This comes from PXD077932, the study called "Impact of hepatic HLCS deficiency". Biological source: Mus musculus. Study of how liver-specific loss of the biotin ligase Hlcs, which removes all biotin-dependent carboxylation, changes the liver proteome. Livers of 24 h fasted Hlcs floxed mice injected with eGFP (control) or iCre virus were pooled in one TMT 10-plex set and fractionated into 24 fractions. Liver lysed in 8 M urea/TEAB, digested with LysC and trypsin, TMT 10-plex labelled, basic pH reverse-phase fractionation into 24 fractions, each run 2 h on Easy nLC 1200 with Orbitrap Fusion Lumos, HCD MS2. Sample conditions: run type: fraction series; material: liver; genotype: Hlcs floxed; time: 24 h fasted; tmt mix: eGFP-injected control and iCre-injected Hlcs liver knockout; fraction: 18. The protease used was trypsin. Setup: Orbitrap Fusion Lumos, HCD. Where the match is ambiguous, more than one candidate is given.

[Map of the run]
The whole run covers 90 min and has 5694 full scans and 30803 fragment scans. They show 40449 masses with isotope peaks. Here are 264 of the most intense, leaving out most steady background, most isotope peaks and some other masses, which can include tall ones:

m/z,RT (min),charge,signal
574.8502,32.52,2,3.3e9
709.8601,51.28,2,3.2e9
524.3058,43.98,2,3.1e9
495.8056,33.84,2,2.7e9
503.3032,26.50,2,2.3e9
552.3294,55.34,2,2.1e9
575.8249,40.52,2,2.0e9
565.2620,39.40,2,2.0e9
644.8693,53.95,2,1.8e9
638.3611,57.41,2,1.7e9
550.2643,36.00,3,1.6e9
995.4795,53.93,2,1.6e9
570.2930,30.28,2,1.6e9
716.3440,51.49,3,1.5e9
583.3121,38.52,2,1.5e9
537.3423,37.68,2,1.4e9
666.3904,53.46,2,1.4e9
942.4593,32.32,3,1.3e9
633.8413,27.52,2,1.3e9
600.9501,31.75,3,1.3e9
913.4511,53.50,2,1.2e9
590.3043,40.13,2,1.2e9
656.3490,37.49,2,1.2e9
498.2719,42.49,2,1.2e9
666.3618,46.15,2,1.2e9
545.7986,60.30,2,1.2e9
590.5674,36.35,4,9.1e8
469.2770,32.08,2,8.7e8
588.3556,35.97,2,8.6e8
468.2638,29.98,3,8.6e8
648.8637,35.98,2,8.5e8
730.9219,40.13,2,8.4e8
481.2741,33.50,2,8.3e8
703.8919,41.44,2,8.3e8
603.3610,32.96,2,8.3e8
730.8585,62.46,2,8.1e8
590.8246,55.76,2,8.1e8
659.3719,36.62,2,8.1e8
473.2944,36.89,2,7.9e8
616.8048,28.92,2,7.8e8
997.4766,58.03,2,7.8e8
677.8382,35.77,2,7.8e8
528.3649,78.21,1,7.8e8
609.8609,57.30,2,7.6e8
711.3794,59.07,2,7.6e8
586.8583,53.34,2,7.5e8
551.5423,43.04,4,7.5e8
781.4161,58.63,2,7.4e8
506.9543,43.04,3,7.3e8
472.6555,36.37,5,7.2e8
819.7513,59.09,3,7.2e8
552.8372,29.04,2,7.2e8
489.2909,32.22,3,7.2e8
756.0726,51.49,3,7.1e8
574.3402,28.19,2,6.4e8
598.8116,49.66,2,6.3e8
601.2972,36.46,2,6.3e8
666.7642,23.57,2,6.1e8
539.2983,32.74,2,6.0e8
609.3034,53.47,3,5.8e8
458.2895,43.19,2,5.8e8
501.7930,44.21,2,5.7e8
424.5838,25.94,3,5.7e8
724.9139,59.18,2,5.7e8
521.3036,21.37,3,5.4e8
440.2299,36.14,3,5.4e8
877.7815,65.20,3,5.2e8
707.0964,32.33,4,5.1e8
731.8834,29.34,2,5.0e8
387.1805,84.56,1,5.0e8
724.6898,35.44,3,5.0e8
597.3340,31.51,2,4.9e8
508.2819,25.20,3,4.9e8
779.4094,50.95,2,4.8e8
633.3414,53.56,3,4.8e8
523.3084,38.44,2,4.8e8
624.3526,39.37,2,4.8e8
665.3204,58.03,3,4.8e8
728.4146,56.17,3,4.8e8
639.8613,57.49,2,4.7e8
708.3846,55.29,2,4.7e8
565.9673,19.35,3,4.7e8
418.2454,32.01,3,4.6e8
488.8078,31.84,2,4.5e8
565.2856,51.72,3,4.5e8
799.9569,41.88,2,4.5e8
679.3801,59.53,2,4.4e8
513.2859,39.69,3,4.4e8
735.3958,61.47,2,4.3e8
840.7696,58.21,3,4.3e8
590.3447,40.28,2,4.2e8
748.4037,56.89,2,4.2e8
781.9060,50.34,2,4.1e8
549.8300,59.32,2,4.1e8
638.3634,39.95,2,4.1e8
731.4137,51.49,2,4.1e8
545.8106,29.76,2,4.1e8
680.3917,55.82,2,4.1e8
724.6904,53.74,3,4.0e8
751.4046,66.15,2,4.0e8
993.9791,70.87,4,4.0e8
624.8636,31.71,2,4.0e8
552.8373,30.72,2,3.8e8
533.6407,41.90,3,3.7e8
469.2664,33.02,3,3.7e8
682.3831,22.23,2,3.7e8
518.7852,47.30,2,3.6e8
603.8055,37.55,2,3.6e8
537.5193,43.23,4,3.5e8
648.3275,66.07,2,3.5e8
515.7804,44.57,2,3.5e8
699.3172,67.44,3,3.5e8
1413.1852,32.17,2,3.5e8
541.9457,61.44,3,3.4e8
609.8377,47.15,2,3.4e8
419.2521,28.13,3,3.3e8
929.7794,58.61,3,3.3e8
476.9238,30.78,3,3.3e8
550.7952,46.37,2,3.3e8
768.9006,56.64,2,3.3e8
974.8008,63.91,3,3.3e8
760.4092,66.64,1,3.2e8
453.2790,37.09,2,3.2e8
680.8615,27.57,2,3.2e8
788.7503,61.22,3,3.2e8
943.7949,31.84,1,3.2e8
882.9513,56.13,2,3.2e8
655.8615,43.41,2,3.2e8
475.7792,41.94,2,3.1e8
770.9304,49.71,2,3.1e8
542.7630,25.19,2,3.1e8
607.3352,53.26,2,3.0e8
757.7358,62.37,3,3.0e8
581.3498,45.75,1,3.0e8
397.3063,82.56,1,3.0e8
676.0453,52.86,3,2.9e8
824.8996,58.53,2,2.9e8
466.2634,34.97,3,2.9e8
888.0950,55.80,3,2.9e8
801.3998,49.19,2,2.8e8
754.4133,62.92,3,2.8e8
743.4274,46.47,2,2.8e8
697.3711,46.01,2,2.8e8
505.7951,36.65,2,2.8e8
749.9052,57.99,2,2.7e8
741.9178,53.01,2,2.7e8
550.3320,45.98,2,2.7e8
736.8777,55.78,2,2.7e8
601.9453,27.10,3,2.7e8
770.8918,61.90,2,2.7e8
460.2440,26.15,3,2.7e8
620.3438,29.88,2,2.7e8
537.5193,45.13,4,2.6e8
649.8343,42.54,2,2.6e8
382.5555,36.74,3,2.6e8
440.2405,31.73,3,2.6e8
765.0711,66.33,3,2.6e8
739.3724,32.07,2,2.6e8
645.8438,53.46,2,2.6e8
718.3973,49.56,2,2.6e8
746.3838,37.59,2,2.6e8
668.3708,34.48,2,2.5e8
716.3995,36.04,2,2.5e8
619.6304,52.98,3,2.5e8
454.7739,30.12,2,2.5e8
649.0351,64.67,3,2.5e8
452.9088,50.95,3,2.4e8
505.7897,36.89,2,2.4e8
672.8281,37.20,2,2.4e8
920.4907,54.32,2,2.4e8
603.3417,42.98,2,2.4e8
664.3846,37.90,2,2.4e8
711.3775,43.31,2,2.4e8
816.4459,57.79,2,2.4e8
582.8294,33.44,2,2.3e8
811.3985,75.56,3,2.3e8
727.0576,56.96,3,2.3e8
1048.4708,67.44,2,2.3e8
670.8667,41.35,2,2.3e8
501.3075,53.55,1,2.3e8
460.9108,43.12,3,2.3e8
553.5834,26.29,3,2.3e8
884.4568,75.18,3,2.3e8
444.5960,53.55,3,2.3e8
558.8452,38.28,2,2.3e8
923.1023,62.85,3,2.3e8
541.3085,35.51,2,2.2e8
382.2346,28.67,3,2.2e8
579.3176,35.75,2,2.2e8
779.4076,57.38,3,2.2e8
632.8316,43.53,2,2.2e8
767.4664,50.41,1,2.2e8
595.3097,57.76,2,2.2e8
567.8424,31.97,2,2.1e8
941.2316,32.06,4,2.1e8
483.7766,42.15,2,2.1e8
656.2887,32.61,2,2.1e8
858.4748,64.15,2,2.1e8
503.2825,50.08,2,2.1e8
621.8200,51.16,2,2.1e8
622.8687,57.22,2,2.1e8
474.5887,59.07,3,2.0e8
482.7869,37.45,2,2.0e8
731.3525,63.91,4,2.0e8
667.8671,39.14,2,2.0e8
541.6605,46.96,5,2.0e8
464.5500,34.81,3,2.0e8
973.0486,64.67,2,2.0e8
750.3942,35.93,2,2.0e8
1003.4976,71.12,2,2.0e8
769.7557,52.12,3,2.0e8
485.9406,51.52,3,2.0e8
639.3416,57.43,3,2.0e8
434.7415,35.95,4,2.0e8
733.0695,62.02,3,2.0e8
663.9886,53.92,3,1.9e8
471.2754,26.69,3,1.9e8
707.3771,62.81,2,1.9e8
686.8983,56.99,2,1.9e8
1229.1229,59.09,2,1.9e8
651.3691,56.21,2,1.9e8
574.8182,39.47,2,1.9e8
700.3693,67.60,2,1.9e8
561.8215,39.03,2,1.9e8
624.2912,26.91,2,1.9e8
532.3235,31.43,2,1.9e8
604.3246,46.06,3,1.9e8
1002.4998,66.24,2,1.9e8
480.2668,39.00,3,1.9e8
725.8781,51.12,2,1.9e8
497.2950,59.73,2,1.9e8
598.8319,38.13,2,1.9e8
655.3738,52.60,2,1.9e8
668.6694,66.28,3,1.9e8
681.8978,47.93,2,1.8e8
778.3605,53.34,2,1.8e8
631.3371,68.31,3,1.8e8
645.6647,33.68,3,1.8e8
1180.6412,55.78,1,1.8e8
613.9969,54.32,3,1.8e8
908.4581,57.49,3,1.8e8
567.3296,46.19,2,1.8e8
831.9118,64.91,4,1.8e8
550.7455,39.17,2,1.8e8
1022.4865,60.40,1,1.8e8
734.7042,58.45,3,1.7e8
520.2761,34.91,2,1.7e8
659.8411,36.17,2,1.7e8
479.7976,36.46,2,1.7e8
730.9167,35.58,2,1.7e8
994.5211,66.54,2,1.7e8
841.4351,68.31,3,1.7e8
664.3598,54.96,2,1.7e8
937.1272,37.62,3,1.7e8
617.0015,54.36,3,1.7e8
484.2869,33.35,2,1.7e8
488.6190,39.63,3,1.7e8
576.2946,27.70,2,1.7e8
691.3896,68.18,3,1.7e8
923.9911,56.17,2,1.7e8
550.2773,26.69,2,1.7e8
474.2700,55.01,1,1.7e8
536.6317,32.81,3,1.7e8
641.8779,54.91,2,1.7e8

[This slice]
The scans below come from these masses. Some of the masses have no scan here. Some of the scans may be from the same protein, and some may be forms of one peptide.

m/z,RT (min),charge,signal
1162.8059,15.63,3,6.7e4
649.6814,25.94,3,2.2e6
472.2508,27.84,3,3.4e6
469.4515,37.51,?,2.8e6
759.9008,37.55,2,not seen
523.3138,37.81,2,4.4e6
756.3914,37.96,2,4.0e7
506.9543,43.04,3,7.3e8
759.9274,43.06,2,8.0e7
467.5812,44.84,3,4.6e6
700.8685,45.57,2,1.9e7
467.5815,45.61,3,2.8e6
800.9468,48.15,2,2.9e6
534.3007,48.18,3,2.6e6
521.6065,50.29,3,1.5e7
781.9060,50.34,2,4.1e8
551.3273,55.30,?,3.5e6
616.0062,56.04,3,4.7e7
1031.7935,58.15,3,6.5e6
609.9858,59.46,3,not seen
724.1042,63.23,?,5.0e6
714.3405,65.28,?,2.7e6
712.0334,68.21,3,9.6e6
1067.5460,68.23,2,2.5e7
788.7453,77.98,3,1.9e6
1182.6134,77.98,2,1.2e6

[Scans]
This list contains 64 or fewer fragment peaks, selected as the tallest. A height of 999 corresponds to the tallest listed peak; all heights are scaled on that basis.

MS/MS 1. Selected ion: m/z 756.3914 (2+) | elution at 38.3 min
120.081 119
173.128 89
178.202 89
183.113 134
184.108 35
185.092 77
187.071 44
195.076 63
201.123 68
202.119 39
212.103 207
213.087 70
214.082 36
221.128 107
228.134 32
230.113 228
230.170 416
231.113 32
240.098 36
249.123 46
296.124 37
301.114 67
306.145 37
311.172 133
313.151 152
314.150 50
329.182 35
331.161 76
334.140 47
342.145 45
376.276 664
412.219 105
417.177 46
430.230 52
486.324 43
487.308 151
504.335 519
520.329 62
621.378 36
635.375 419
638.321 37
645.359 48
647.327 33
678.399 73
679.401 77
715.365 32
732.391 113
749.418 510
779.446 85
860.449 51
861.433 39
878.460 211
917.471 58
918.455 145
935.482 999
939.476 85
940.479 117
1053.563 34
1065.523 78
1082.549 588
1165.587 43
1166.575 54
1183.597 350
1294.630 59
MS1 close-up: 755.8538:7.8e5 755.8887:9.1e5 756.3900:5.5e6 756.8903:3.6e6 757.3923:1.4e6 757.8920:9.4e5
Suggested sequence: VTQTFGENMQK(+229.16)
Posterior probability: 99%
Competing matches: none in contention
From: Apolipoprotein A-IV (Apoa4, P06728)
Annotation: {"376.276": "y1", "504.335": "y2", "635.375": "y3", "749.418": "y4", "878.460": "y5", "935.482": "y6", "1082.549": "y7", "1183.597": "y8", "201.123": "b2", "329.182": "b3", "430.230": "b4", "486.324": "y2-H2O", "487.308": "y2-NH3", "732.391": "y4-NH3", "860.449": "y5-H2O", "861.433": "y5-NH3", "917.471": "y6-H2O", "918.455": "y6-NH3", "1065.523": "y7-NH3", "1165.587": "y8-H2O", "1166.575": "y8-NH3", "1294.630": "y9-NH3", "647.327": "y9-H2O++", "183.113": "b2-H2O", "311.172": "b3-H2O", "412.219": "b4-H2O", "173.128": "a2", "187.071": "internal-GE", "202.119": "internal-TQ-CO", "212.103": "internal-TQ-H2O", "221.128": "internal-TF-CO", "230.113": "internal-TQ", "231.113": "internal-TF-H2O", "249.123": "internal-TF", "301.114": "internal-GEN", "306.145": "internal-TFG", "313.151": "internal-TQT-H2O", "331.161": "internal-TQT", "334.140": "internal-FGE", "120.081": "imm. F", "230.170": "whole tag"}

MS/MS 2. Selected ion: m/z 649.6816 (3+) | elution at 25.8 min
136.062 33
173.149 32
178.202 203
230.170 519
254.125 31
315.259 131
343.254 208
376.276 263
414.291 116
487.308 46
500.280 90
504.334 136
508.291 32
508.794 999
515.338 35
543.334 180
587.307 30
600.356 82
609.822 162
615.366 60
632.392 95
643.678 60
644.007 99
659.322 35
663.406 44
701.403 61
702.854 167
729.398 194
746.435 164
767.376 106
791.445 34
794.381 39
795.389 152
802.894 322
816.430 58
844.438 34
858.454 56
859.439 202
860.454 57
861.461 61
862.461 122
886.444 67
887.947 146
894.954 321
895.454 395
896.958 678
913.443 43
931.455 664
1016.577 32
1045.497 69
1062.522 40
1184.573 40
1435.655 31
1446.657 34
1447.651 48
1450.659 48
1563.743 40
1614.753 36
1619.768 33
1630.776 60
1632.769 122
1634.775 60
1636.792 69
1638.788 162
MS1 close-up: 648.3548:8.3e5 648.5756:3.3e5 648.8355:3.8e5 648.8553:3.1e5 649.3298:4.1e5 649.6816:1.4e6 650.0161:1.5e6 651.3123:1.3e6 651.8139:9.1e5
Suggested sequence: (+229.16)-LAEGESDNRNQQK(+229.16)
Posterior probability: 99%
Competing matches: none in contention
From: Metastasis-associated protein MTA2 (Mta2, Q9R190)
Annotation: {"376.276": "y1", "504.334": "y2", "632.392": "y3", "746.435": "y4", "1016.577": "y6", "508.794": "y6++", "609.822": "y8++", "702.854": "y10++", "767.376": "y11++", "802.894": "y12++", "343.254": "b1", "414.291": "b2", "543.334": "b3", "600.356": "b4", "729.398": "b5", "816.430": "b6", "931.455": "b7", "1045.497": "b8", "487.308": "y2-NH3", "615.366": "y3-NH3", "500.280": "y6-NH3++", "794.381": "y12-NH3++", "913.443": "b7-H2O", "1184.573": "b9-NH3", "315.259": "a1", "515.338": "a3", "701.403": "a5", "643.678": "p-H2O+++", "644.007": "p-NH3+++", "230.170": "whole tag"}

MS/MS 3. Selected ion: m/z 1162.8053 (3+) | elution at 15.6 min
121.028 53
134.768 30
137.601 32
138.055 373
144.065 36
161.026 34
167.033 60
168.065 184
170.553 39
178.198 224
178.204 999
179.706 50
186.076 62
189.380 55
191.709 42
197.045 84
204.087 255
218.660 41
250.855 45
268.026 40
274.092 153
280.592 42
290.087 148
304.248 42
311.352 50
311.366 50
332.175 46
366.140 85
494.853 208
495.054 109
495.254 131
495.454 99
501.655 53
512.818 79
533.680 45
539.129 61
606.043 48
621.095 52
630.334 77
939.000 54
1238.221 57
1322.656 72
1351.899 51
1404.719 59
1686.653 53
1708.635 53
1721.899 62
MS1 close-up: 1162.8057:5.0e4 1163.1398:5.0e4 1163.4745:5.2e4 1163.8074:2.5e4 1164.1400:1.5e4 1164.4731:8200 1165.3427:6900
Suggested sequence: unassigned

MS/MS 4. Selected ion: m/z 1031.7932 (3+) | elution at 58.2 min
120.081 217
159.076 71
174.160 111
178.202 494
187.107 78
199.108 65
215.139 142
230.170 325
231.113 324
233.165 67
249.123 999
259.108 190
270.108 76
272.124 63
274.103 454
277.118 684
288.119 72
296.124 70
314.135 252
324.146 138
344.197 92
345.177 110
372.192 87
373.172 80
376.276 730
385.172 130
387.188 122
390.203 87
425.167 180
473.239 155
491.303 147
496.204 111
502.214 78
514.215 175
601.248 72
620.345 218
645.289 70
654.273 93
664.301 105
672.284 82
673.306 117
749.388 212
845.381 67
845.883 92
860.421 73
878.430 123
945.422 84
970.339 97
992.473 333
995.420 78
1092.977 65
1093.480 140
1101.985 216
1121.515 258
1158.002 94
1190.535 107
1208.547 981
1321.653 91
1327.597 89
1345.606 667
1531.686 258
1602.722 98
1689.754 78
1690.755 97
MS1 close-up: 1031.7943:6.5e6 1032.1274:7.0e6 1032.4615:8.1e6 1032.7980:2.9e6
Suggested sequence: EFITGDVEPTDAESAWHSENEEEDK(+229.16)
Posterior probability: 99%
Competing matches: none in contention
From: Nucleosome assembly protein 1-like 4 (Nap1l4, Q78ZA7)
Annotation: {"376.276": "y1", "491.303": "y2", "620.345": "y3", "749.388": "y4", "878.430": "y5", "992.473": "y6", "1121.515": "y7", "1208.547": "y8", "1345.606": "y9", "673.306": "y9++", "1531.686": "y10", "1602.722": "y11", "1689.754": "y12", "845.381": "y12++", "945.422": "y14++", "1101.985": "y17++", "277.118": "b2", "390.203": "b3", "860.421": "y5-H2O", "1190.535": "y8-H2O", "1327.597": "y9-H2O", "664.301": "y9-H2O++", "1092.977": "y17-H2O++", "1093.480": "y17-NH3++", "1158.002": "y18-NH3++", "259.108": "b2-H2O", "372.192": "b3-H2O", "473.239": "b4-H2O", "645.289": "b6-H2O", "249.123": "a2", "159.076": "internal-TG", "199.108": "internal-PT", "215.139": "internal-IT", "270.108": "internal-TDA-H2O", "272.124": "internal-GDV", "274.103": "internal-TGD", "288.119": "internal-TDA", "296.124": "internal-PTD-H2O", "314.135": "internal-PTD", "324.146": "internal-WH", "373.172": "internal-TGDV", "385.172": "internal-PTDA", "387.188": "internal-ITGD", "514.215": "internal-PTDAE", "601.248": "internal-PTDAES", "120.081": "imm. F", "230.170": "whole tag", "845.883": "y12++ 13C", "1690.755": "y12 13C"}

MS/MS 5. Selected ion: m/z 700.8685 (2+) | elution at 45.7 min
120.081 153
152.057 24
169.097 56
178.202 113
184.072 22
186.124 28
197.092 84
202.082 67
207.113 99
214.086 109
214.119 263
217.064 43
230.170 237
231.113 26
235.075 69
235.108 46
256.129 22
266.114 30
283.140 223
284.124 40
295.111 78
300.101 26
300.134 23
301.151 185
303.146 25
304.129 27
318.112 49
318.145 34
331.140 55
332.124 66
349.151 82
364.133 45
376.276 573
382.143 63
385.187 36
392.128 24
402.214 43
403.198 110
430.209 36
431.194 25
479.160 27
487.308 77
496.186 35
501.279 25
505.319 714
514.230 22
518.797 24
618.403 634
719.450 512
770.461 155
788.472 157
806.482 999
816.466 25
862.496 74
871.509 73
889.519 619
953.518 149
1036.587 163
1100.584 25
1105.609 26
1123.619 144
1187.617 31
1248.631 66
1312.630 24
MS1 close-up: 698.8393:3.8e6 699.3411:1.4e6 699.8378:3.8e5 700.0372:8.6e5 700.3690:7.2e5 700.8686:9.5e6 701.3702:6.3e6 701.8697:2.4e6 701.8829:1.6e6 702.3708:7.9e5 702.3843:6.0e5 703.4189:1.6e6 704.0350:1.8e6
Suggested sequence: VNSFM(+15.99)STLEK(+229.16)
Posterior probability: 99%
Competing matches: none in contention
From: Apolipoprotein A-IV (Apoa4, P06728)
Annotation: {"376.276": "y1", "505.319": "y2", "618.403": "y3", "719.450": "y4", "806.482": "y5", "953.518": "y6", "1100.584": "y7", "1187.617": "y8", "214.119": "b2", "301.151": "b3", "487.308": "y2-H2O", "788.472": "y5-H2O", "889.519": "y6-CH4SO", "1036.587": "y7-CH4SO", "1123.619": "y8-CH4SO", "197.092": "b2-NH3", "283.140": "b3-H2O", "284.124": "b3-NH3", "430.209": "b4-H2O", "431.194": "b4-NH3", "186.124": "a2", "184.072": "internal-NS-H2O", "202.082": "internal-NS", "207.113": "internal-SF-CO", "217.064": "internal-M(+15.99)S-H2O", "235.075": "internal-M(+15.99)S", "235.108": "internal-SF", "295.111": "internal-FM(+15.99)", "331.140": "internal-NSF-H2O", "349.151": "internal-NSF", "364.133": "internal-SFM(+15.99)-H2O", "382.143": "internal-SFM(+15.99)", "496.186": "internal-NSFM(+15.99)", "120.081": "imm. F", "230.170": "whole tag"}

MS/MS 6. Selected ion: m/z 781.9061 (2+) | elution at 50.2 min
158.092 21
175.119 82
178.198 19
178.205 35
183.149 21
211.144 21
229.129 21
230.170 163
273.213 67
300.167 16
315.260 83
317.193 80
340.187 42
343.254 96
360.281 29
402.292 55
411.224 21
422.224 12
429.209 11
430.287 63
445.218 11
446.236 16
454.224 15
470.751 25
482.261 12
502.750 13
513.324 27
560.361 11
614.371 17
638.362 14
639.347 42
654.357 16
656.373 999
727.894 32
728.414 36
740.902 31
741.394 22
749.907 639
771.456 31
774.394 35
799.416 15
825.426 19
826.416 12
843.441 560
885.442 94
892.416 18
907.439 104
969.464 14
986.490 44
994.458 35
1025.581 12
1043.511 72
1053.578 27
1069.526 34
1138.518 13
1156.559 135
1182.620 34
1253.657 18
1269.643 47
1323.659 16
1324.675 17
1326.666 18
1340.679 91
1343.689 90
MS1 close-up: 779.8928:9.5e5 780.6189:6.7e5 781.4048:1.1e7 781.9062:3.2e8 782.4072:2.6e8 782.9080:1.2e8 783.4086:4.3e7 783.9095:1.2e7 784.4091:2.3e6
Suggested sequence: (+229.16)-LSM(+15.99)TNDPLEAAR
Posterior probability: 99%
Competing matches: none in contention
From: Ornithine transcarbamylase, mitochondrial (Otc, P11725)
Annotation: {"175.119": "y1", "317.193": "y3", "446.236": "y4", "656.373": "y6", "885.442": "y8", "986.490": "y9", "343.254": "b1", "430.287": "b2", "907.439": "b6", "158.092": "y1-NH3", "229.129": "y2-NH3", "300.167": "y3-NH3", "429.209": "y4-NH3", "638.362": "y6-H2O", "639.347": "y6-NH3", "969.464": "y9-NH3", "1069.526": "y10-CH4SO", "1156.559": "y11-CH4SO", "513.324": "b3-CH4SO", "614.371": "b4-CH4SO", "728.414": "b5-CH4SO", "774.394": "b5-H2O", "843.441": "b6-CH4SO", "1053.578": "b8-CH4SO", "1182.620": "b9-CH4SO", "1253.657": "b10-CH4SO", "315.260": "a1", "402.292": "a2", "749.907": "p-CH4SO++", "183.149": "internal-PL-CO", "211.144": "internal-PL", "340.187": "internal-PLE", "411.224": "internal-PLEA", "482.261": "internal-PLEAA", "230.170": "whole tag"}

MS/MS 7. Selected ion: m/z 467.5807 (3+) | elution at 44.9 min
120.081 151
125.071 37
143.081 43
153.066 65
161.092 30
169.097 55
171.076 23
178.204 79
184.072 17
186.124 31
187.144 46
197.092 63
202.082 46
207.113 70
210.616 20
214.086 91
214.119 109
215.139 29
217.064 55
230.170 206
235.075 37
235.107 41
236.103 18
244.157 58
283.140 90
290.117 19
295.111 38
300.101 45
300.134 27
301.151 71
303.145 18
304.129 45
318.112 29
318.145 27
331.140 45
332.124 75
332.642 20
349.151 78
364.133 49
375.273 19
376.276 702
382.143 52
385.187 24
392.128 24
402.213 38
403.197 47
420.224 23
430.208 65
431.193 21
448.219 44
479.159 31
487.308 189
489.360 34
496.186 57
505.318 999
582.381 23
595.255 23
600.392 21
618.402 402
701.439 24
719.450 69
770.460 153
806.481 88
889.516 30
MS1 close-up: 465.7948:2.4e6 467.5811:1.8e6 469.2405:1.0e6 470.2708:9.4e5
The same neutral mass as scan 5, in a different charge state. The peaks in common include that scan's b2, b3, y1, y2, y3, y4 and y5.
Suggested sequence: VNSFM(+15.99)STLEK(+229.16)
Posterior probability: 99%
Competing matches: none in contention
From: Apolipoprotein A-IV (Apoa4, P06728)
Annotation: {"376.276": "y1", "505.318": "y2", "618.402": "y3", "719.450": "y4", "806.481": "y5", "214.119": "b2", "301.151": "b3", "448.219": "b4", "595.255": "b5", "487.308": "y2-H2O", "244.157": "y2-H2O++", "600.392": "y3-H2O", "701.439": "y4-H2O", "889.516": "y6-CH4SO", "197.092": "b2-NH3", "283.140": "b3-H2O", "430.208": "b4-H2O", "431.193": "b4-NH3", "186.124": "a2", "420.224": "a4", "184.072": "internal-NS-H2O", "187.144": "internal-TL-CO", "202.082": "internal-NS", "207.113": "internal-SF-CO", "215.139": "internal-TL", "217.064": "internal-M(+15.99)S-H2O", "235.075": "internal-M(+15.99)S", "235.107": "internal-SF", "295.111": "internal-FM(+15.99)", "331.140": "internal-NSF-H2O", "349.151": "internal-NSF", "364.133": "internal-SFM(+15.99)-H2O", "382.143": "internal-SFM(+15.99)", "496.186": "internal-NSFM(+15.99)", "120.081": "imm. F", "230.170": "whole tag"}

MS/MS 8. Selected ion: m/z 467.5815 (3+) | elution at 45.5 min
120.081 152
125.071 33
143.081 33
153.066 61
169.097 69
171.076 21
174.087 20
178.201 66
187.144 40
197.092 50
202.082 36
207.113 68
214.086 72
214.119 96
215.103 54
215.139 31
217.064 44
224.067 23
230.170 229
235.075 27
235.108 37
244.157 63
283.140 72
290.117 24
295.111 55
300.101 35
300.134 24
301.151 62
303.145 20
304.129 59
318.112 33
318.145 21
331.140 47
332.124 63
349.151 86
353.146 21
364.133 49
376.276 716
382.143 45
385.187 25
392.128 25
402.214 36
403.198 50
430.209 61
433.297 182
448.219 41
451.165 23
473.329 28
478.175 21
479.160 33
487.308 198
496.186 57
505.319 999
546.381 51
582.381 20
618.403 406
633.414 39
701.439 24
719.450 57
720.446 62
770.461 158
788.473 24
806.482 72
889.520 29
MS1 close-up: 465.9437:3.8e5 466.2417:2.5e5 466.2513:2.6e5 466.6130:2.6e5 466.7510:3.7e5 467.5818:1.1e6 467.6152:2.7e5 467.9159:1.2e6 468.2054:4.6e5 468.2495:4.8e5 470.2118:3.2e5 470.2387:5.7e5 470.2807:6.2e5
The same neutral mass as scan 5, in a different charge state and at about the same time. The peaks in common include scan 5's b2, b3, y1, y2, y3, y4 and y5.
Suggested sequence: VNSFM(+15.99)STLEK(+229.16)
Posterior probability: 99%
Competing matches: none in contention
From: Apolipoprotein A-IV (Apoa4, P06728)
Annotation: {"376.276": "y1", "505.319": "y2", "618.403": "y3", "719.450": "y4", "806.482": "y5", "214.119": "b2", "301.151": "b3", "448.219": "b4", "487.308": "y2-H2O", "244.157": "y2-H2O++", "701.439": "y4-H2O", "788.473": "y5-H2O", "889.520": "y6-CH4SO", "197.092": "b2-NH3", "283.140": "b3-H2O", "430.209": "b4-H2O", "174.087": "internal-NS-CO", "187.144": "internal-TL-CO", "202.082": "internal-NS", "207.113": "internal-SF-CO", "215.139": "internal-TL", "217.064": "internal-M(+15.99)S-H2O", "235.075": "internal-M(+15.99)S", "235.108": "internal-SF", "295.111": "internal-FM(+15.99)", "331.140": "internal-NSF-H2O", "349.151": "internal-NSF", "364.133": "internal-SFM(+15.99)-H2O", "382.143": "internal-SFM(+15.99)", "496.186": "internal-NSFM(+15.99)", "120.081": "imm. F", "230.170": "whole tag"}

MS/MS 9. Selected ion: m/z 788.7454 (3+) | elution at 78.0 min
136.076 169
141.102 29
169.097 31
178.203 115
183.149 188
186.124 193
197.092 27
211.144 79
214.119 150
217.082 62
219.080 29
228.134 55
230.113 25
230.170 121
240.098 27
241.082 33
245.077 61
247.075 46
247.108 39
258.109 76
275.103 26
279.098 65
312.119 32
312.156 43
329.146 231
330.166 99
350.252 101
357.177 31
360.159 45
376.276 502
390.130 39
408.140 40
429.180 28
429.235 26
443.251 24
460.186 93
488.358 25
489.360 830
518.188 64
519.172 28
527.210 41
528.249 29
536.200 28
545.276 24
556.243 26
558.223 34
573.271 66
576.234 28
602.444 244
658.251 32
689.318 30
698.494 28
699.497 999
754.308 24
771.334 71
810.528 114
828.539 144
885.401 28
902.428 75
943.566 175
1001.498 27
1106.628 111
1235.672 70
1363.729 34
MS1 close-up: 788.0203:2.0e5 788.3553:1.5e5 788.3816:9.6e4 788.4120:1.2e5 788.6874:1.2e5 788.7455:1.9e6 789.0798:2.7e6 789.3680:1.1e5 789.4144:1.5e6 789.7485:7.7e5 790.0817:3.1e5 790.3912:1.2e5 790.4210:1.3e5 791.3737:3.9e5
Suggested sequence: NVDMLSELVQEYDEPILK(+229.16)
Posterior probability: 99%
Competing matches: none in contention
From: Nucleosome assembly protein 1-like 4 (Nap1l4, Q78ZA7)
Annotation: {"376.276": "y1", "489.360": "y2", "602.444": "y3", "699.497": "y4", "350.252": "y4++", "828.539": "y5", "943.566": "y6", "1106.628": "y7", "1235.672": "y8", "1363.729": "y9", "214.119": "b2", "329.146": "b3", "460.186": "b4", "573.271": "b5", "902.428": "b8", "1001.498": "b9", "810.528": "y5-H2O", "197.092": "b2-NH3", "312.119": "b3-NH3", "556.243": "b5-NH3", "771.334": "b7-H2O", "885.401": "b8-NH3", "186.124": "a2", "545.276": "a5", "183.149": "internal-PI-CO", "211.144": "internal-PI", "217.082": "internal-SE", "219.080": "internal-DM-CO", "228.134": "internal-VQ", "230.113": "internal-QE-CO", "240.098": "internal-QE-H2O", "245.077": "internal-DE", "247.075": "internal-DM", "258.109": "internal-QE", "279.098": "internal-YD", "312.156": "internal-LSE-H2O", "330.166": "internal-LSE", "357.177": "internal-VQE", "360.159": "internal-DML", "390.130": "internal-EYD-H2O", "408.140": "internal-EYD", "429.235": "internal-SELV", "443.251": "internal-LSEL", "536.200": "internal-QEYD", "136.076": "imm. Y", "230.170": "whole tag"}

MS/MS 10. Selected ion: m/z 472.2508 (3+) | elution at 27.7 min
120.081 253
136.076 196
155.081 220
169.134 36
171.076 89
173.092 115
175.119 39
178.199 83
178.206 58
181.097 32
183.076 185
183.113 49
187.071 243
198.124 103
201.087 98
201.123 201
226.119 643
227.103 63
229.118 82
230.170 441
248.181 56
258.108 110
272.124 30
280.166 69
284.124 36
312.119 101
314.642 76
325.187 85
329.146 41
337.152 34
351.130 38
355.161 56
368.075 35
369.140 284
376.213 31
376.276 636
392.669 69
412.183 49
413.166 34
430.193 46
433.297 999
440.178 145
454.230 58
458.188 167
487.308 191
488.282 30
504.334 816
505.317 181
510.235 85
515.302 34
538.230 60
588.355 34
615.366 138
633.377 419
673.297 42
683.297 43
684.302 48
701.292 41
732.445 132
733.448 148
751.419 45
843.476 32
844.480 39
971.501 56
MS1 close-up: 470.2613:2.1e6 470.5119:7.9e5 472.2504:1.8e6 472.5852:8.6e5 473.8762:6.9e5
Suggested sequence: unassigned

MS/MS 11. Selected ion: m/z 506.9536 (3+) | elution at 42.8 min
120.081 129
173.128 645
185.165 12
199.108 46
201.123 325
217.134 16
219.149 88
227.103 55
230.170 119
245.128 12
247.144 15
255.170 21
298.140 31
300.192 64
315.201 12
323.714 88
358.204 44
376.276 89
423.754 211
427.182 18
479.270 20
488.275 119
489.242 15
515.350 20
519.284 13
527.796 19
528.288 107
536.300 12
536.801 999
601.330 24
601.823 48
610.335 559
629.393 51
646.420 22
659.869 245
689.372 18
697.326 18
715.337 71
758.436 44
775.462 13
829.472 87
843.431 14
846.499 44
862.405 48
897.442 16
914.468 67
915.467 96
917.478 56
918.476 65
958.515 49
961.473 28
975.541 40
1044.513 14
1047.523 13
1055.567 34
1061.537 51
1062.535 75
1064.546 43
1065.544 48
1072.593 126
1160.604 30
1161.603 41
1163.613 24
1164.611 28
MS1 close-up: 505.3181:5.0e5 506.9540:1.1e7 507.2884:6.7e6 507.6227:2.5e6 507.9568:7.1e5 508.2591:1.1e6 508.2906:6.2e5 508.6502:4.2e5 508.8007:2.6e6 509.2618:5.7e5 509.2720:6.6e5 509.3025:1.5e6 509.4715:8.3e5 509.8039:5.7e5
Suggested sequence: SLVFPEAENRK(+229.16)
Posterior probability: 99%
Competing matches: none in contention
From: Ornithine transcarbamylase, mitochondrial (Otc, P11725)
Annotation: {"376.276": "y1", "646.420": "y3", "323.714": "y3++", "775.462": "y4", "846.499": "y5", "423.754": "y5++", "975.541": "y6", "488.275": "y6++", "1072.593": "y7", "536.801": "y7++", "610.335": "y8++", "659.869": "y9++", "201.123": "b2", "300.192": "b3", "515.350": "y2-NH3", "629.393": "y3-NH3", "315.201": "y3-NH3++", "758.436": "y4-NH3", "829.472": "y5-NH3", "958.515": "y6-NH3", "479.270": "y6-H2O++", "1055.567": "y7-NH3", "527.796": "y7-H2O++", "528.288": "y7-NH3++", "601.330": "y8-H2O++", "601.823": "y8-NH3++", "173.128": "a2", "199.108": "internal-PE-CO", "217.134": "internal-FP-CO", "219.149": "internal-VF-CO", "227.103": "internal-PE", "245.128": "internal-FP", "247.144": "internal-VF", "298.140": "internal-PEA", "427.182": "internal-PEAE", "697.326": "internal-PEAENR", "120.081": "imm. F", "230.170": "whole tag"}

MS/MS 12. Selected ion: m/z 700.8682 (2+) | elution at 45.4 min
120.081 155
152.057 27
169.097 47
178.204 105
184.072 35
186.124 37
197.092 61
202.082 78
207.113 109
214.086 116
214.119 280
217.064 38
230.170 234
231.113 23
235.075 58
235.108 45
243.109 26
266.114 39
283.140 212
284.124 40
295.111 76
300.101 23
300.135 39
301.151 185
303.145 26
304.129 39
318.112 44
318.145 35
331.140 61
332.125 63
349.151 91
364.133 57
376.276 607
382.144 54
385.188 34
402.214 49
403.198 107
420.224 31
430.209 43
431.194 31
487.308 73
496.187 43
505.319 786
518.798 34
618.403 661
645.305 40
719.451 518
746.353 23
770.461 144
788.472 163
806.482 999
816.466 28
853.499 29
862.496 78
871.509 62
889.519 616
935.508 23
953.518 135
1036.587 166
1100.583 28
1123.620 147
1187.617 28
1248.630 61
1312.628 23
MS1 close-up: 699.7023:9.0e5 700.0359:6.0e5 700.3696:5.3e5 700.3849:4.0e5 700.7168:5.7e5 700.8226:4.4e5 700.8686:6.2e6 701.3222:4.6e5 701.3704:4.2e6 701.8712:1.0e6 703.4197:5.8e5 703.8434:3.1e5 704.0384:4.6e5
The same precursor as scan 5 and at about the same time. Recurring here: scan 5's y1, y2, y3, y4, y5, y6, y7 and y8.
Suggested sequence: VNSFM(+15.99)STLEK(+229.16)
Posterior probability: 99%
Competing matches: none in contention
From: Apolipoprotein A-IV (Apoa4, P06728)
Annotation: {"376.276": "y1", "505.319": "y2", "618.403": "y3", "719.451": "y4", "806.482": "y5", "953.518": "y6", "1100.583": "y7", "1187.617": "y8", "214.119": "b2", "301.151": "b3", "487.308": "y2-H2O", "788.472": "y5-H2O", "889.519": "y6-CH4SO", "935.508": "y6-H2O", "1036.587": "y7-CH4SO", "1123.620": "y8-CH4SO", "197.092": "b2-NH3", "283.140": "b3-H2O", "284.124": "b3-NH3", "430.209": "b4-H2O", "431.194": "b4-NH3", "186.124": "a2", "184.072": "internal-NS-H2O", "202.082": "internal-NS", "207.113": "internal-SF-CO", "217.064": "internal-M(+15.99)S-H2O", "235.075": "internal-M(+15.99)S", "235.108": "internal-SF", "295.111": "internal-FM(+15.99)", "331.140": "internal-NSF-H2O", "349.151": "internal-NSF", "364.133": "internal-SFM(+15.99)-H2O", "382.144": "internal-SFM(+15.99)", "496.187": "internal-NSFM(+15.99)", "120.081": "imm. F", "230.170": "whole tag"}

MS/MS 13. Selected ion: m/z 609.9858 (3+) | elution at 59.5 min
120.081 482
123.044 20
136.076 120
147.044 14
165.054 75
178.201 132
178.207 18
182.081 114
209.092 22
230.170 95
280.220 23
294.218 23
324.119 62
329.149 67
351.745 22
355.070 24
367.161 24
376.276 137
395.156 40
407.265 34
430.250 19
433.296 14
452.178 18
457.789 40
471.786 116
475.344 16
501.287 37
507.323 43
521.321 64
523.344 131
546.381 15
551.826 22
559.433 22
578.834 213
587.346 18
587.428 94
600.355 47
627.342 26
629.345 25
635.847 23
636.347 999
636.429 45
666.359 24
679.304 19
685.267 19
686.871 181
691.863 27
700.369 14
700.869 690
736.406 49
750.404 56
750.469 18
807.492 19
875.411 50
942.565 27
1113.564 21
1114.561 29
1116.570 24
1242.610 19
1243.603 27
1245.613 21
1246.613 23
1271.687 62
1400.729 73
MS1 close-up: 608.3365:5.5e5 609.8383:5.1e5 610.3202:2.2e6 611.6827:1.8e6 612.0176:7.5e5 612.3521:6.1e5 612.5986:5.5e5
Suggested sequence: (+229.16)-K(+229.16)PEEVDDEVFY
Posterior probability: 99%
Competing matches: none in contention
From: Ornithine transcarbamylase, mitochondrial (Otc, P11725)
Annotation: {"182.081": "y1", "329.149": "y2", "587.428": "b1", "294.218": "b1++", "407.265": "b3++", "942.565": "b4", "471.786": "b4++", "521.321": "b5++", "578.834": "b6++", "1271.687": "b7", "636.347": "b7++", "1400.729": "b8", "700.869": "b8++", "750.404": "b9++", "627.342": "b7-H2O++", "691.863": "b8-H2O++", "559.433": "a1", "685.267": "internal-PEEVDD", "120.081": "imm. F", "136.076": "imm. Y", "230.170": "whole tag"}

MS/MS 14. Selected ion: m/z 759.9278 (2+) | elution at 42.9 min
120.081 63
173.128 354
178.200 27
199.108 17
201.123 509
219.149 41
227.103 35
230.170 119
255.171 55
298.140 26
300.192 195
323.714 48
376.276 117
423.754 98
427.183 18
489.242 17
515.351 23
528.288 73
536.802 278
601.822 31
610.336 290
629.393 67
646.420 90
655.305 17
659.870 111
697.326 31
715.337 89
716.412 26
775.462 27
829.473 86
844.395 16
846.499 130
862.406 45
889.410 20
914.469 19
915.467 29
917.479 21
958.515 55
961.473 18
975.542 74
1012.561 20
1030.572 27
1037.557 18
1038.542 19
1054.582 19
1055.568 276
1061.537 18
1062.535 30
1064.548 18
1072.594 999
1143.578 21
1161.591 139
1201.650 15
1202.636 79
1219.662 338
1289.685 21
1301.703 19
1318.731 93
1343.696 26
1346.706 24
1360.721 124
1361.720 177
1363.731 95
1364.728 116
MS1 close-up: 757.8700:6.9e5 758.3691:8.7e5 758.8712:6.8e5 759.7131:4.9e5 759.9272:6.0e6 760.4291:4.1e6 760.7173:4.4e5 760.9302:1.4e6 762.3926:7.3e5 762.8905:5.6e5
Same neutral mass as scan 11, at another charge and at about the same time. Recurring here: that scan's y4, y5, y5++, y6, y7, y7++, y8++ and y9++.
Suggested sequence: SLVFPEAENRK(+229.16)
Posterior probability: 99%
Competing matches: none in contention
From: Ornithine transcarbamylase, mitochondrial (Otc, P11725)
Annotation: {"376.276": "y1", "646.420": "y3", "775.462": "y4", "846.499": "y5", "423.754": "y5++", "975.542": "y6", "1072.594": "y7", "536.802": "y7++", "1219.662": "y8", "610.336": "y8++", "1318.731": "y9", "659.870": "y9++", "716.412": "y10++", "201.123": "b2", "300.192": "b3", "1143.578": "b10", "515.351": "y2-NH3", "629.393": "y3-NH3", "829.473": "y5-NH3", "958.515": "y6-NH3", "1054.582": "y7-H2O", "1055.568": "y7-NH3", "528.288": "y7-NH3++", "1201.650": "y8-H2O", "1202.636": "y8-NH3", "601.822": "y8-NH3++", "1301.703": "y9-NH3", "173.128": "a2", "199.108": "internal-PE-CO", "227.103": "internal-PE", "298.140": "internal-PEA", "427.183": "internal-PEAE", "697.326": "internal-PEAENR", "120.081": "imm. F", "230.170": "whole tag"}

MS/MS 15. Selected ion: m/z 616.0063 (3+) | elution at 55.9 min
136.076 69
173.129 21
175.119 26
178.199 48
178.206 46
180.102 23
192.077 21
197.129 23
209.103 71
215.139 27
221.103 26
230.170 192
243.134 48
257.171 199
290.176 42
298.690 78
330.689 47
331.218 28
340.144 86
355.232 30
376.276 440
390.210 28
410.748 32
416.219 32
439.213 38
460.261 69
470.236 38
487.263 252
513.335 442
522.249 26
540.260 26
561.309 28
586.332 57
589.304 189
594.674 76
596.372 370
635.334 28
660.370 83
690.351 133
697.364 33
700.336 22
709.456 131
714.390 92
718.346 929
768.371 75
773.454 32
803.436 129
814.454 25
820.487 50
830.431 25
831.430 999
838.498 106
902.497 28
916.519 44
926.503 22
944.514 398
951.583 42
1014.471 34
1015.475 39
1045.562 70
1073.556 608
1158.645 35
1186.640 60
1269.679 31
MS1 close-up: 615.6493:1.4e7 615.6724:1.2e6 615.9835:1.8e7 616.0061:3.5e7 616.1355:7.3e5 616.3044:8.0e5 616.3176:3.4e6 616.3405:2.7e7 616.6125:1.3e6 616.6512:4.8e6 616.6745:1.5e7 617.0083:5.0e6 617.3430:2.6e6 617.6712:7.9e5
Suggested sequence: (+229.16)-TEEELLEIM(+15.99)HK(+229.16)
Posterior probability: 99%
Competing matches: none in contention
From: Carboxylesterase 1F (Ces1f, Q91WU0)
Annotation: {"376.276": "y1", "513.335": "y2", "257.171": "y2++", "660.370": "y3", "330.689": "y3++", "773.454": "y4", "902.497": "y5", "331.218": "b1", "460.261": "b2", "589.304": "b3", "718.346": "b4", "831.430": "b5", "944.514": "b6", "1073.556": "b7", "1186.640": "b8", "596.372": "y3-CH4SO", "298.690": "y3-CH4SO++", "709.456": "y4-CH4SO", "838.498": "y5-CH4SO", "951.583": "y6-CH4SO", "700.336": "b4-H2O", "926.503": "b6-H2O", "1269.679": "b9-CH4SO", "561.309": "a3", "690.351": "a4", "803.436": "a5", "916.519": "a6", "1045.562": "a7", "1158.645": "a8", "594.674": "p-CH4SO+++", "215.139": "internal-EL-CO", "243.134": "internal-EL", "230.170": "whole tag"}

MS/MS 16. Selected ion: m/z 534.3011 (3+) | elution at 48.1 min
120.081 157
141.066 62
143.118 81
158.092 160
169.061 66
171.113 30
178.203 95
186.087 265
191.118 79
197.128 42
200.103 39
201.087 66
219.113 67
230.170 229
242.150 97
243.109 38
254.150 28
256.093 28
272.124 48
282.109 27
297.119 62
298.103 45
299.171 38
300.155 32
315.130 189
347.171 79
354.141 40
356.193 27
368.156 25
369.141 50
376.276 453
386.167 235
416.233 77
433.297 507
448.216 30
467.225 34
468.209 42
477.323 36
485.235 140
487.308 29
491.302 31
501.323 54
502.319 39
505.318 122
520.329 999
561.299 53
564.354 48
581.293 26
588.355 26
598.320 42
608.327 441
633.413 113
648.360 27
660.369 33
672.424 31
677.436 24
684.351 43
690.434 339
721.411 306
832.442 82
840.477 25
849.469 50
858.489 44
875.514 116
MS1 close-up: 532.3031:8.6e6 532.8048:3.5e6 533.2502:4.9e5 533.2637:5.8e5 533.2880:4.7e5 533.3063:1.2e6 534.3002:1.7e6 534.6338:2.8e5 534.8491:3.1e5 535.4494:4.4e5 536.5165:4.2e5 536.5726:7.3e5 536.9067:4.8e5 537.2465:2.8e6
Suggested sequence: NAEAVLQGQGLSGK(+229.16)
Posterior probability: 99%
Competing matches: none in contention
From: Protein flightless-1 homolog (Flii, Q9JJ28)
Annotation: {"376.276": "y1", "433.297": "y2", "520.329": "y3", "633.413": "y4", "690.434": "y5", "875.514": "y7", "186.087": "b2", "315.130": "b3", "386.167": "b4", "485.235": "b5", "598.320": "b6", "502.319": "y3-H2O", "672.424": "y5-H2O", "858.489": "y7-NH3", "169.061": "b2-NH3", "297.119": "b3-H2O", "298.103": "b3-NH3", "368.156": "b4-H2O", "369.141": "b4-NH3", "467.225": "b5-H2O", "468.209": "b5-NH3", "581.293": "b6-NH3", "158.092": "a2", "143.118": "internal-AV-CO", "171.113": "internal-AV", "201.087": "internal-AE", "242.150": "internal-LQ", "243.109": "internal-GQG", "272.124": "internal-AEA", "299.171": "internal-LQG", "300.155": "internal-EAV", "356.193": "internal-GQGL", "230.170": "whole tag"}

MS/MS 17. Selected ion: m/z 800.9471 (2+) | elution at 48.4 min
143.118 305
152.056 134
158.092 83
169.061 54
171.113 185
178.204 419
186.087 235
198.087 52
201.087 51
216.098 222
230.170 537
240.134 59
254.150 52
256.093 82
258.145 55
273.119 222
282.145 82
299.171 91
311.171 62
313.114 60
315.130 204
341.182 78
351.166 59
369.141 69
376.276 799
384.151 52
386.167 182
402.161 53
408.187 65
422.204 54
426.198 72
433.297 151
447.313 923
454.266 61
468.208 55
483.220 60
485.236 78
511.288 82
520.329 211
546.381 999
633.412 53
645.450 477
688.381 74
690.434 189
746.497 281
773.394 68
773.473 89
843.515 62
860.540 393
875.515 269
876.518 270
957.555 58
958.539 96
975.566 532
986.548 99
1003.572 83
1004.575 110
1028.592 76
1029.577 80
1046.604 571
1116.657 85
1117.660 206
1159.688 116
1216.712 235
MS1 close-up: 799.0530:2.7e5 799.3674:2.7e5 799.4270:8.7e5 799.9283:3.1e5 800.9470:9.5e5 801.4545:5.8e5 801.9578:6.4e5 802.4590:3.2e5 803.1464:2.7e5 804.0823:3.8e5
Same neutral mass as scan 16, in a different charge state and at about the same time. The peaks in common include scan 16's b4, b5, y1, y2, y3, y4, y5 and y7.
Suggested sequence: NAEAVLQGQGLSGK(+229.16)
Posterior probability: 99%
Competing matches: none in contention
From: Protein flightless-1 homolog (Flii, Q9JJ28)
Annotation: {"376.276": "y1", "433.297": "y2", "520.329": "y3", "633.412": "y4", "690.434": "y5", "875.515": "y7", "1003.572": "y8", "1116.657": "y9", "186.087": "b2", "315.130": "b3", "386.167": "b4", "485.236": "b5", "986.548": "y8-NH3", "169.061": "b2-NH3", "369.141": "b4-NH3", "468.208": "b5-NH3", "158.092": "a2", "240.134": "internal-GLS-H2O", "258.145": "internal-GLS", "299.171": "internal-LQG", "230.170": "whole tag", "876.518": "y7 13C"}

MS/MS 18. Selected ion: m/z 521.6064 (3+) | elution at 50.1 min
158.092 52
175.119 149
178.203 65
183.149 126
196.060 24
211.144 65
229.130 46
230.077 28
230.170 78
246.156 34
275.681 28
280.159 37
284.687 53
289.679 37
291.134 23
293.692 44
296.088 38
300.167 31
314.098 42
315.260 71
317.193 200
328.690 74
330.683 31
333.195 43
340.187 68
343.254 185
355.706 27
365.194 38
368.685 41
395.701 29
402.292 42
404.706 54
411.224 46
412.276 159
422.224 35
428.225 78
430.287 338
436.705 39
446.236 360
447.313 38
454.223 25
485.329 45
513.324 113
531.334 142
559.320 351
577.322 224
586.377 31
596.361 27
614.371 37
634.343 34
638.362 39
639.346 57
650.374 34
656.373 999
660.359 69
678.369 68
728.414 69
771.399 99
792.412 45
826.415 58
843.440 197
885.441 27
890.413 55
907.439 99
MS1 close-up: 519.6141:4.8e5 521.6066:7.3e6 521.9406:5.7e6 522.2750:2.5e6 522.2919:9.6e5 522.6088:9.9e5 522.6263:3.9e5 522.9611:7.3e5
Same neutral mass as scan 6, in a different charge state and at about the same time. Recurring here: that scan's b1, b2, b6, y1, y3, y4, y6 and y8.
Suggested sequence: (+229.16)-LSM(+15.99)TNDPLEAAR
Posterior probability: 99%
Competing matches: none in contention
From: Ornithine transcarbamylase, mitochondrial (Otc, P11725)
Annotation: {"175.119": "y1", "246.156": "y2", "317.193": "y3", "446.236": "y4", "559.320": "y5", "656.373": "y6", "328.690": "y6++", "771.399": "y7", "885.441": "y8", "343.254": "b1", "430.287": "b2", "577.322": "b3", "678.369": "b4", "792.412": "b5", "907.439": "b6", "158.092": "y1-NH3", "229.130": "y2-NH3", "300.167": "y3-NH3", "428.225": "y4-H2O", "638.362": "y6-H2O", "639.346": "y6-NH3", "412.276": "b2-H2O", "513.324": "b3-CH4SO", "614.371": "b4-CH4SO", "660.359": "b4-H2O", "728.414": "b5-CH4SO", "843.440": "b6-CH4SO", "890.413": "b6-NH3", "315.260": "a1", "402.292": "a2", "650.374": "a4", "183.149": "internal-PL-CO", "211.144": "internal-PL", "230.077": "internal-ND", "340.187": "internal-PLE", "411.224": "internal-PLEA", "230.170": "whole tag"}

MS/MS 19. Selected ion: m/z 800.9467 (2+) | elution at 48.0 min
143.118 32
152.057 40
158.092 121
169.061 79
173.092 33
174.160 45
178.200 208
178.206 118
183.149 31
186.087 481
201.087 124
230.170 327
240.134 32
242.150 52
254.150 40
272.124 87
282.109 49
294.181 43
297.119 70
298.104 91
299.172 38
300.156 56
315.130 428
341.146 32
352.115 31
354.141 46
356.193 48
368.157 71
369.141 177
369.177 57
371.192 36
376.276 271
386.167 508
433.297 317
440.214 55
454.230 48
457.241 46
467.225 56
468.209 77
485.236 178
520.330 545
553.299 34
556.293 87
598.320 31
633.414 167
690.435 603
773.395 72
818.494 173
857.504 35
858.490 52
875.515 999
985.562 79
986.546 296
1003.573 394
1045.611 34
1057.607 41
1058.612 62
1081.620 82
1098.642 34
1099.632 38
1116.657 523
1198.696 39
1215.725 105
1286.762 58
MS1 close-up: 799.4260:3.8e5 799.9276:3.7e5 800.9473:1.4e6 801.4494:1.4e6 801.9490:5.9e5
Same precursor as scan 17 and at about the same time. Recurring here: scan 17's y1, y2, y3, y4, y5, y7, y8 and y9.
Suggested sequence: NAEAVLQGQGLSGK(+229.16)
Posterior probability: 99%
Competing matches: none in contention
From: Protein flightless-1 homolog (Flii, Q9JJ28)
Annotation: {"376.276": "y1", "433.297": "y2", "520.330": "y3", "633.414": "y4", "690.435": "y5", "818.494": "y6", "875.515": "y7", "1003.573": "y8", "1116.657": "y9", "1215.725": "y10", "1286.762": "y11", "186.087": "b2", "315.130": "b3", "386.167": "b4", "485.236": "b5", "598.320": "b6", "857.504": "y7-H2O", "858.490": "y7-NH3", "985.562": "y8-H2O", "986.546": "y8-NH3", "1098.642": "y9-H2O", "1099.632": "y9-NH3", "1198.696": "y10-NH3", "169.061": "b2-NH3", "297.119": "b3-H2O", "298.104": "b3-NH3", "368.157": "b4-H2O", "369.141": "b4-NH3", "467.225": "b5-H2O", "468.209": "b5-NH3", "158.092": "a2", "457.241": "a5", "173.092": "internal-AE-CO", "201.087": "internal-AE", "242.150": "internal-LQ", "272.124": "internal-AEA", "299.172": "internal-LQG", "300.156": "internal-EAV", "356.193": "internal-GQGL", "371.192": "internal-AEAV", "230.170": "whole tag"}

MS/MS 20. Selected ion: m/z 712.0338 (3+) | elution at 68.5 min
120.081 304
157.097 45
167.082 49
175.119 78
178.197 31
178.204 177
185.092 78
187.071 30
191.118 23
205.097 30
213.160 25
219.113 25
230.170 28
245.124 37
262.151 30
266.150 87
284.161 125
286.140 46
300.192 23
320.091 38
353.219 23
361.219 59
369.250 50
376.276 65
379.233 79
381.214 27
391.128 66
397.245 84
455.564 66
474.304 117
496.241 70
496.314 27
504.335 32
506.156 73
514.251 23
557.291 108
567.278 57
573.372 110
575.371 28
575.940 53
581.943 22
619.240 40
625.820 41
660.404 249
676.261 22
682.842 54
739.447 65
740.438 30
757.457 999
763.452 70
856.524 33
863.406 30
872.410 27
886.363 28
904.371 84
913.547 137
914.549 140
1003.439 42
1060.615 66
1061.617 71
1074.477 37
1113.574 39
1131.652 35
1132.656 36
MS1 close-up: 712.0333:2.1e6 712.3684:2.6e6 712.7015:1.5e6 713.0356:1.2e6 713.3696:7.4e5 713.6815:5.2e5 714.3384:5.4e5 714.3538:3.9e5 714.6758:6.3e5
Suggested sequence: EGVLDAM(+15.99)GDVAFGVPSVIVSR
Posterior probability: 99%
Competing matches: none in contention
From: Carboxylesterase 1F (Ces1f, Q91WU0)
Annotation: {"175.119": "y1", "262.151": "y2", "361.219": "y3", "474.304": "y4", "573.372": "y5", "660.404": "y6", "757.457": "y7", "379.233": "y7++", "856.524": "y8", "913.547": "y9", "1060.615": "y10", "1131.652": "y11", "187.071": "b2", "286.140": "b3", "514.251": "b5", "904.371": "b9", "1003.439": "b10", "1074.477": "b11", "245.124": "y2-NH3", "739.447": "y7-H2O", "381.214": "b4-H2O", "496.241": "b5-H2O", "567.278": "b6-H2O", "886.363": "b9-H2O", "157.097": "internal-GV", "167.082": "internal-PS-H2O", "185.092": "internal-PS", "191.118": "internal-AF-CO", "205.097": "internal-FG", "213.160": "internal-VL", "219.113": "internal-AF", "266.150": "internal-VPS-H2O", "284.161": "internal-VPS", "300.192": "internal-SVI", "320.091": "internal-M(+15.99)GD", "391.128": "internal-DAM(+15.99)G", "397.245": "internal-PSVI", "496.314": "internal-PSVIV", "120.081": "imm. F", "914.549": "y9 13C", "1061.617": "y10 13C", "1132.656": "y11 13C"}

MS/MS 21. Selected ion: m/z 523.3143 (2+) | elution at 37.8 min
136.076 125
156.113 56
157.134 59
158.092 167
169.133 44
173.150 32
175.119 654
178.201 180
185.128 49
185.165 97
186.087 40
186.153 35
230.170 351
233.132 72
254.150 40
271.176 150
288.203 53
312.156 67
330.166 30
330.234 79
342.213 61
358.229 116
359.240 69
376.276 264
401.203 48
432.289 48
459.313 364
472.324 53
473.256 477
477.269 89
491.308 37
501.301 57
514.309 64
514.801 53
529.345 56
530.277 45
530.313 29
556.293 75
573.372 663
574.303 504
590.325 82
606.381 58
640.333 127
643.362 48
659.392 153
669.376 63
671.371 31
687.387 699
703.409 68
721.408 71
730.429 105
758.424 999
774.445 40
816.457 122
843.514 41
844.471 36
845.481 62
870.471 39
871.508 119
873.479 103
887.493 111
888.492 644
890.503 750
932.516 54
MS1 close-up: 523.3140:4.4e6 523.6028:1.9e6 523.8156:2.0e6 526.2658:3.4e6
Suggested sequence: (+229.16)-QDTLALR
Posterior probability: 99%
Competing matches: none in contention
From: Ethanolamine-phosphate phospho-lyase (Etnppl, Q8BWU8)
Annotation: {"175.119": "y1", "288.203": "y2", "359.240": "y3", "472.324": "y4", "573.372": "y5", "358.229": "b1", "473.256": "b2", "574.303": "b3", "687.387": "b4", "758.424": "b5", "871.508": "b6", "158.092": "y1-NH3", "271.176": "y2-NH3", "342.213": "y3-NH3", "671.371": "y6-NH3", "556.293": "b3-H2O", "669.376": "b4-H2O", "330.234": "a1", "659.392": "a4", "730.429": "a5", "843.514": "a6", "514.309": "p-H2O++", "514.801": "p-NH3++", "157.134": "internal-LA-CO", "185.128": "internal-LA", "312.156": "internal-DTL-H2O", "330.166": "internal-DTL", "401.203": "internal-DTLA", "230.170": "whole tag"}

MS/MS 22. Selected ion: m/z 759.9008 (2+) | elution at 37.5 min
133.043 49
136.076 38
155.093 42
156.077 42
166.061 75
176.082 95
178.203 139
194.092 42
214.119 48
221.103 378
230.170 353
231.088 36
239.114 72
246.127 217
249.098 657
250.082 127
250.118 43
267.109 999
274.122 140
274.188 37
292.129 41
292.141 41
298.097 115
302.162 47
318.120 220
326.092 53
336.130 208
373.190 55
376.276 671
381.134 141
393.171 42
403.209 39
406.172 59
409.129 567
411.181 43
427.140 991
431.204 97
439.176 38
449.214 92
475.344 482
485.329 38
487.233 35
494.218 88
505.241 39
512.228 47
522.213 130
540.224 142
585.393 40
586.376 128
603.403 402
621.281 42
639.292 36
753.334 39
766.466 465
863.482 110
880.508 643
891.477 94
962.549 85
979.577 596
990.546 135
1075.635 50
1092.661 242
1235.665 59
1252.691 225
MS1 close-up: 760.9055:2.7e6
Suggested sequence: EHC(+57.02)IVNYQVK(+229.16)
Posterior probability: 99%
Competing matches: none in contention
From: Carboxymethylenebutenolidase homolog (Cmbl, Q8R1G2)
Annotation: {"376.276": "y1", "475.344": "y2", "603.403": "y3", "766.466": "y4", "880.508": "y5", "979.577": "y6", "1092.661": "y7", "1252.691": "y8", "267.109": "b2", "427.140": "b3", "540.224": "b4", "639.292": "b5", "753.334": "b6", "585.393": "y3-H2O", "586.376": "y3-NH3", "863.482": "y5-NH3", "962.549": "y6-NH3", "1075.635": "y7-NH3", "1235.665": "y8-NH3", "249.098": "b2-H2O", "409.129": "b3-H2O", "522.213": "b4-H2O", "621.281": "b5-H2O", "239.114": "a2", "512.228": "a4", "214.119": "internal-VN", "246.127": "internal-C(+57.02)I-CO", "274.122": "internal-C(+57.02)I", "292.129": "internal-YQ", "298.097": "internal-HC(+57.02)", "373.190": "internal-C(+57.02)IV", "406.172": "internal-NYQ", "411.181": "internal-HC(+57.02)I", "487.233": "internal-C(+57.02)IVN", "505.241": "internal-VNYQ", "133.043": "imm. C(cam)", "136.076": "imm. Y", "230.170": "whole tag"}

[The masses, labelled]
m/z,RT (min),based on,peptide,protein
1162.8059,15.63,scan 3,unassigned,-
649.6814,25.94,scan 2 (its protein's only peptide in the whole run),(+229.16)-LAEGESDNRNQQK(+229.16),Mta2 (rests on one peptide)
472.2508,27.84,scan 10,unassigned,-
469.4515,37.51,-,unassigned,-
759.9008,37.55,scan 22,EHC(+57.02)IVNYQVK(+229.16),Cmbl
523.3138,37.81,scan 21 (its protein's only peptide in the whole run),(+229.16)-QDTLALR,Etnppl (rests on one peptide)
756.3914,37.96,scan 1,VTQTFGENMQK(+229.16),Apoa4
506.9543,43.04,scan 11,SLVFPEAENRK(+229.16),Otc
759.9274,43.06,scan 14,SLVFPEAENRK(+229.16),Otc
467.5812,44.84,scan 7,VNSFM(+15.99)STLEK(+229.16),Apoa4
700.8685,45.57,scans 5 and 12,VNSFM(+15.99)STLEK(+229.16),Apoa4
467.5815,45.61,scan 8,VNSFM(+15.99)STLEK(+229.16),Apoa4
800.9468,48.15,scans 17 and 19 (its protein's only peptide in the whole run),NAEAVLQGQGLSGK(+229.16),Flii (rests on one peptide)
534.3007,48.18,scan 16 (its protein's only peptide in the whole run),NAEAVLQGQGLSGK(+229.16),Flii (rests on one peptide)
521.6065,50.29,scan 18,(+229.16)-LSM(+15.99)TNDPLEAAR,Otc
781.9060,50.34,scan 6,(+229.16)-LSM(+15.99)TNDPLEAAR,Otc
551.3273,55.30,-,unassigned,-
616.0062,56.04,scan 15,(+229.16)-TEEELLEIM(+15.99)HK(+229.16),Ces1f
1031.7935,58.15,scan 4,EFITGDVEPTDAESAWHSENEEEDK(+229.16),Nap1l4
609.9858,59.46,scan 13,(+229.16)-K(+229.16)PEEVDDEVFY,Otc
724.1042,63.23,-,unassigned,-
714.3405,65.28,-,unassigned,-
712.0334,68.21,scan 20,EGVLDAM(+15.99)GDVAFGVPSVIVSR,Ces1f
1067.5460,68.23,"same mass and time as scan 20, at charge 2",EGVLDAM(+15.99)GDVAFGVPSVIVSR,Ces1f
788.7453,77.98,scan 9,NVDMLSELVQEYDEPILK(+229.16),Nap1l4
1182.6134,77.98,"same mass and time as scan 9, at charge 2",NVDMLSELVQEYDEPILK(+229.16),Nap1l4

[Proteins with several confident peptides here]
- Scans 1, 5, 7, 8 and 12: 2 peptides of Apolipoprotein A-IV (Apoa4, P06728). These scans cover residues 120-130 and 351-360 of its 395 residues.
- Scans 4 and 9: 2 peptides of Nucleosome assembly protein 1-like 4 (Nap1l4, Q78ZA7). These scans cover residues 108-132 and 169-186 of its 375 residues.
- Scans 6, 11, 13, 14 and 18: 3 peptides of Ornithine transcarbamylase, mitochondrial (Otc, P11725). These scans cover residues 244-255, 307-317 and 321-331 of its 354 residues.
- Scans 15 and 20: 2 peptides of Carboxylesterase 1F (Ces1f, Q91WU0). These scans cover residues 289-299 and 413-433 of its 561 residues.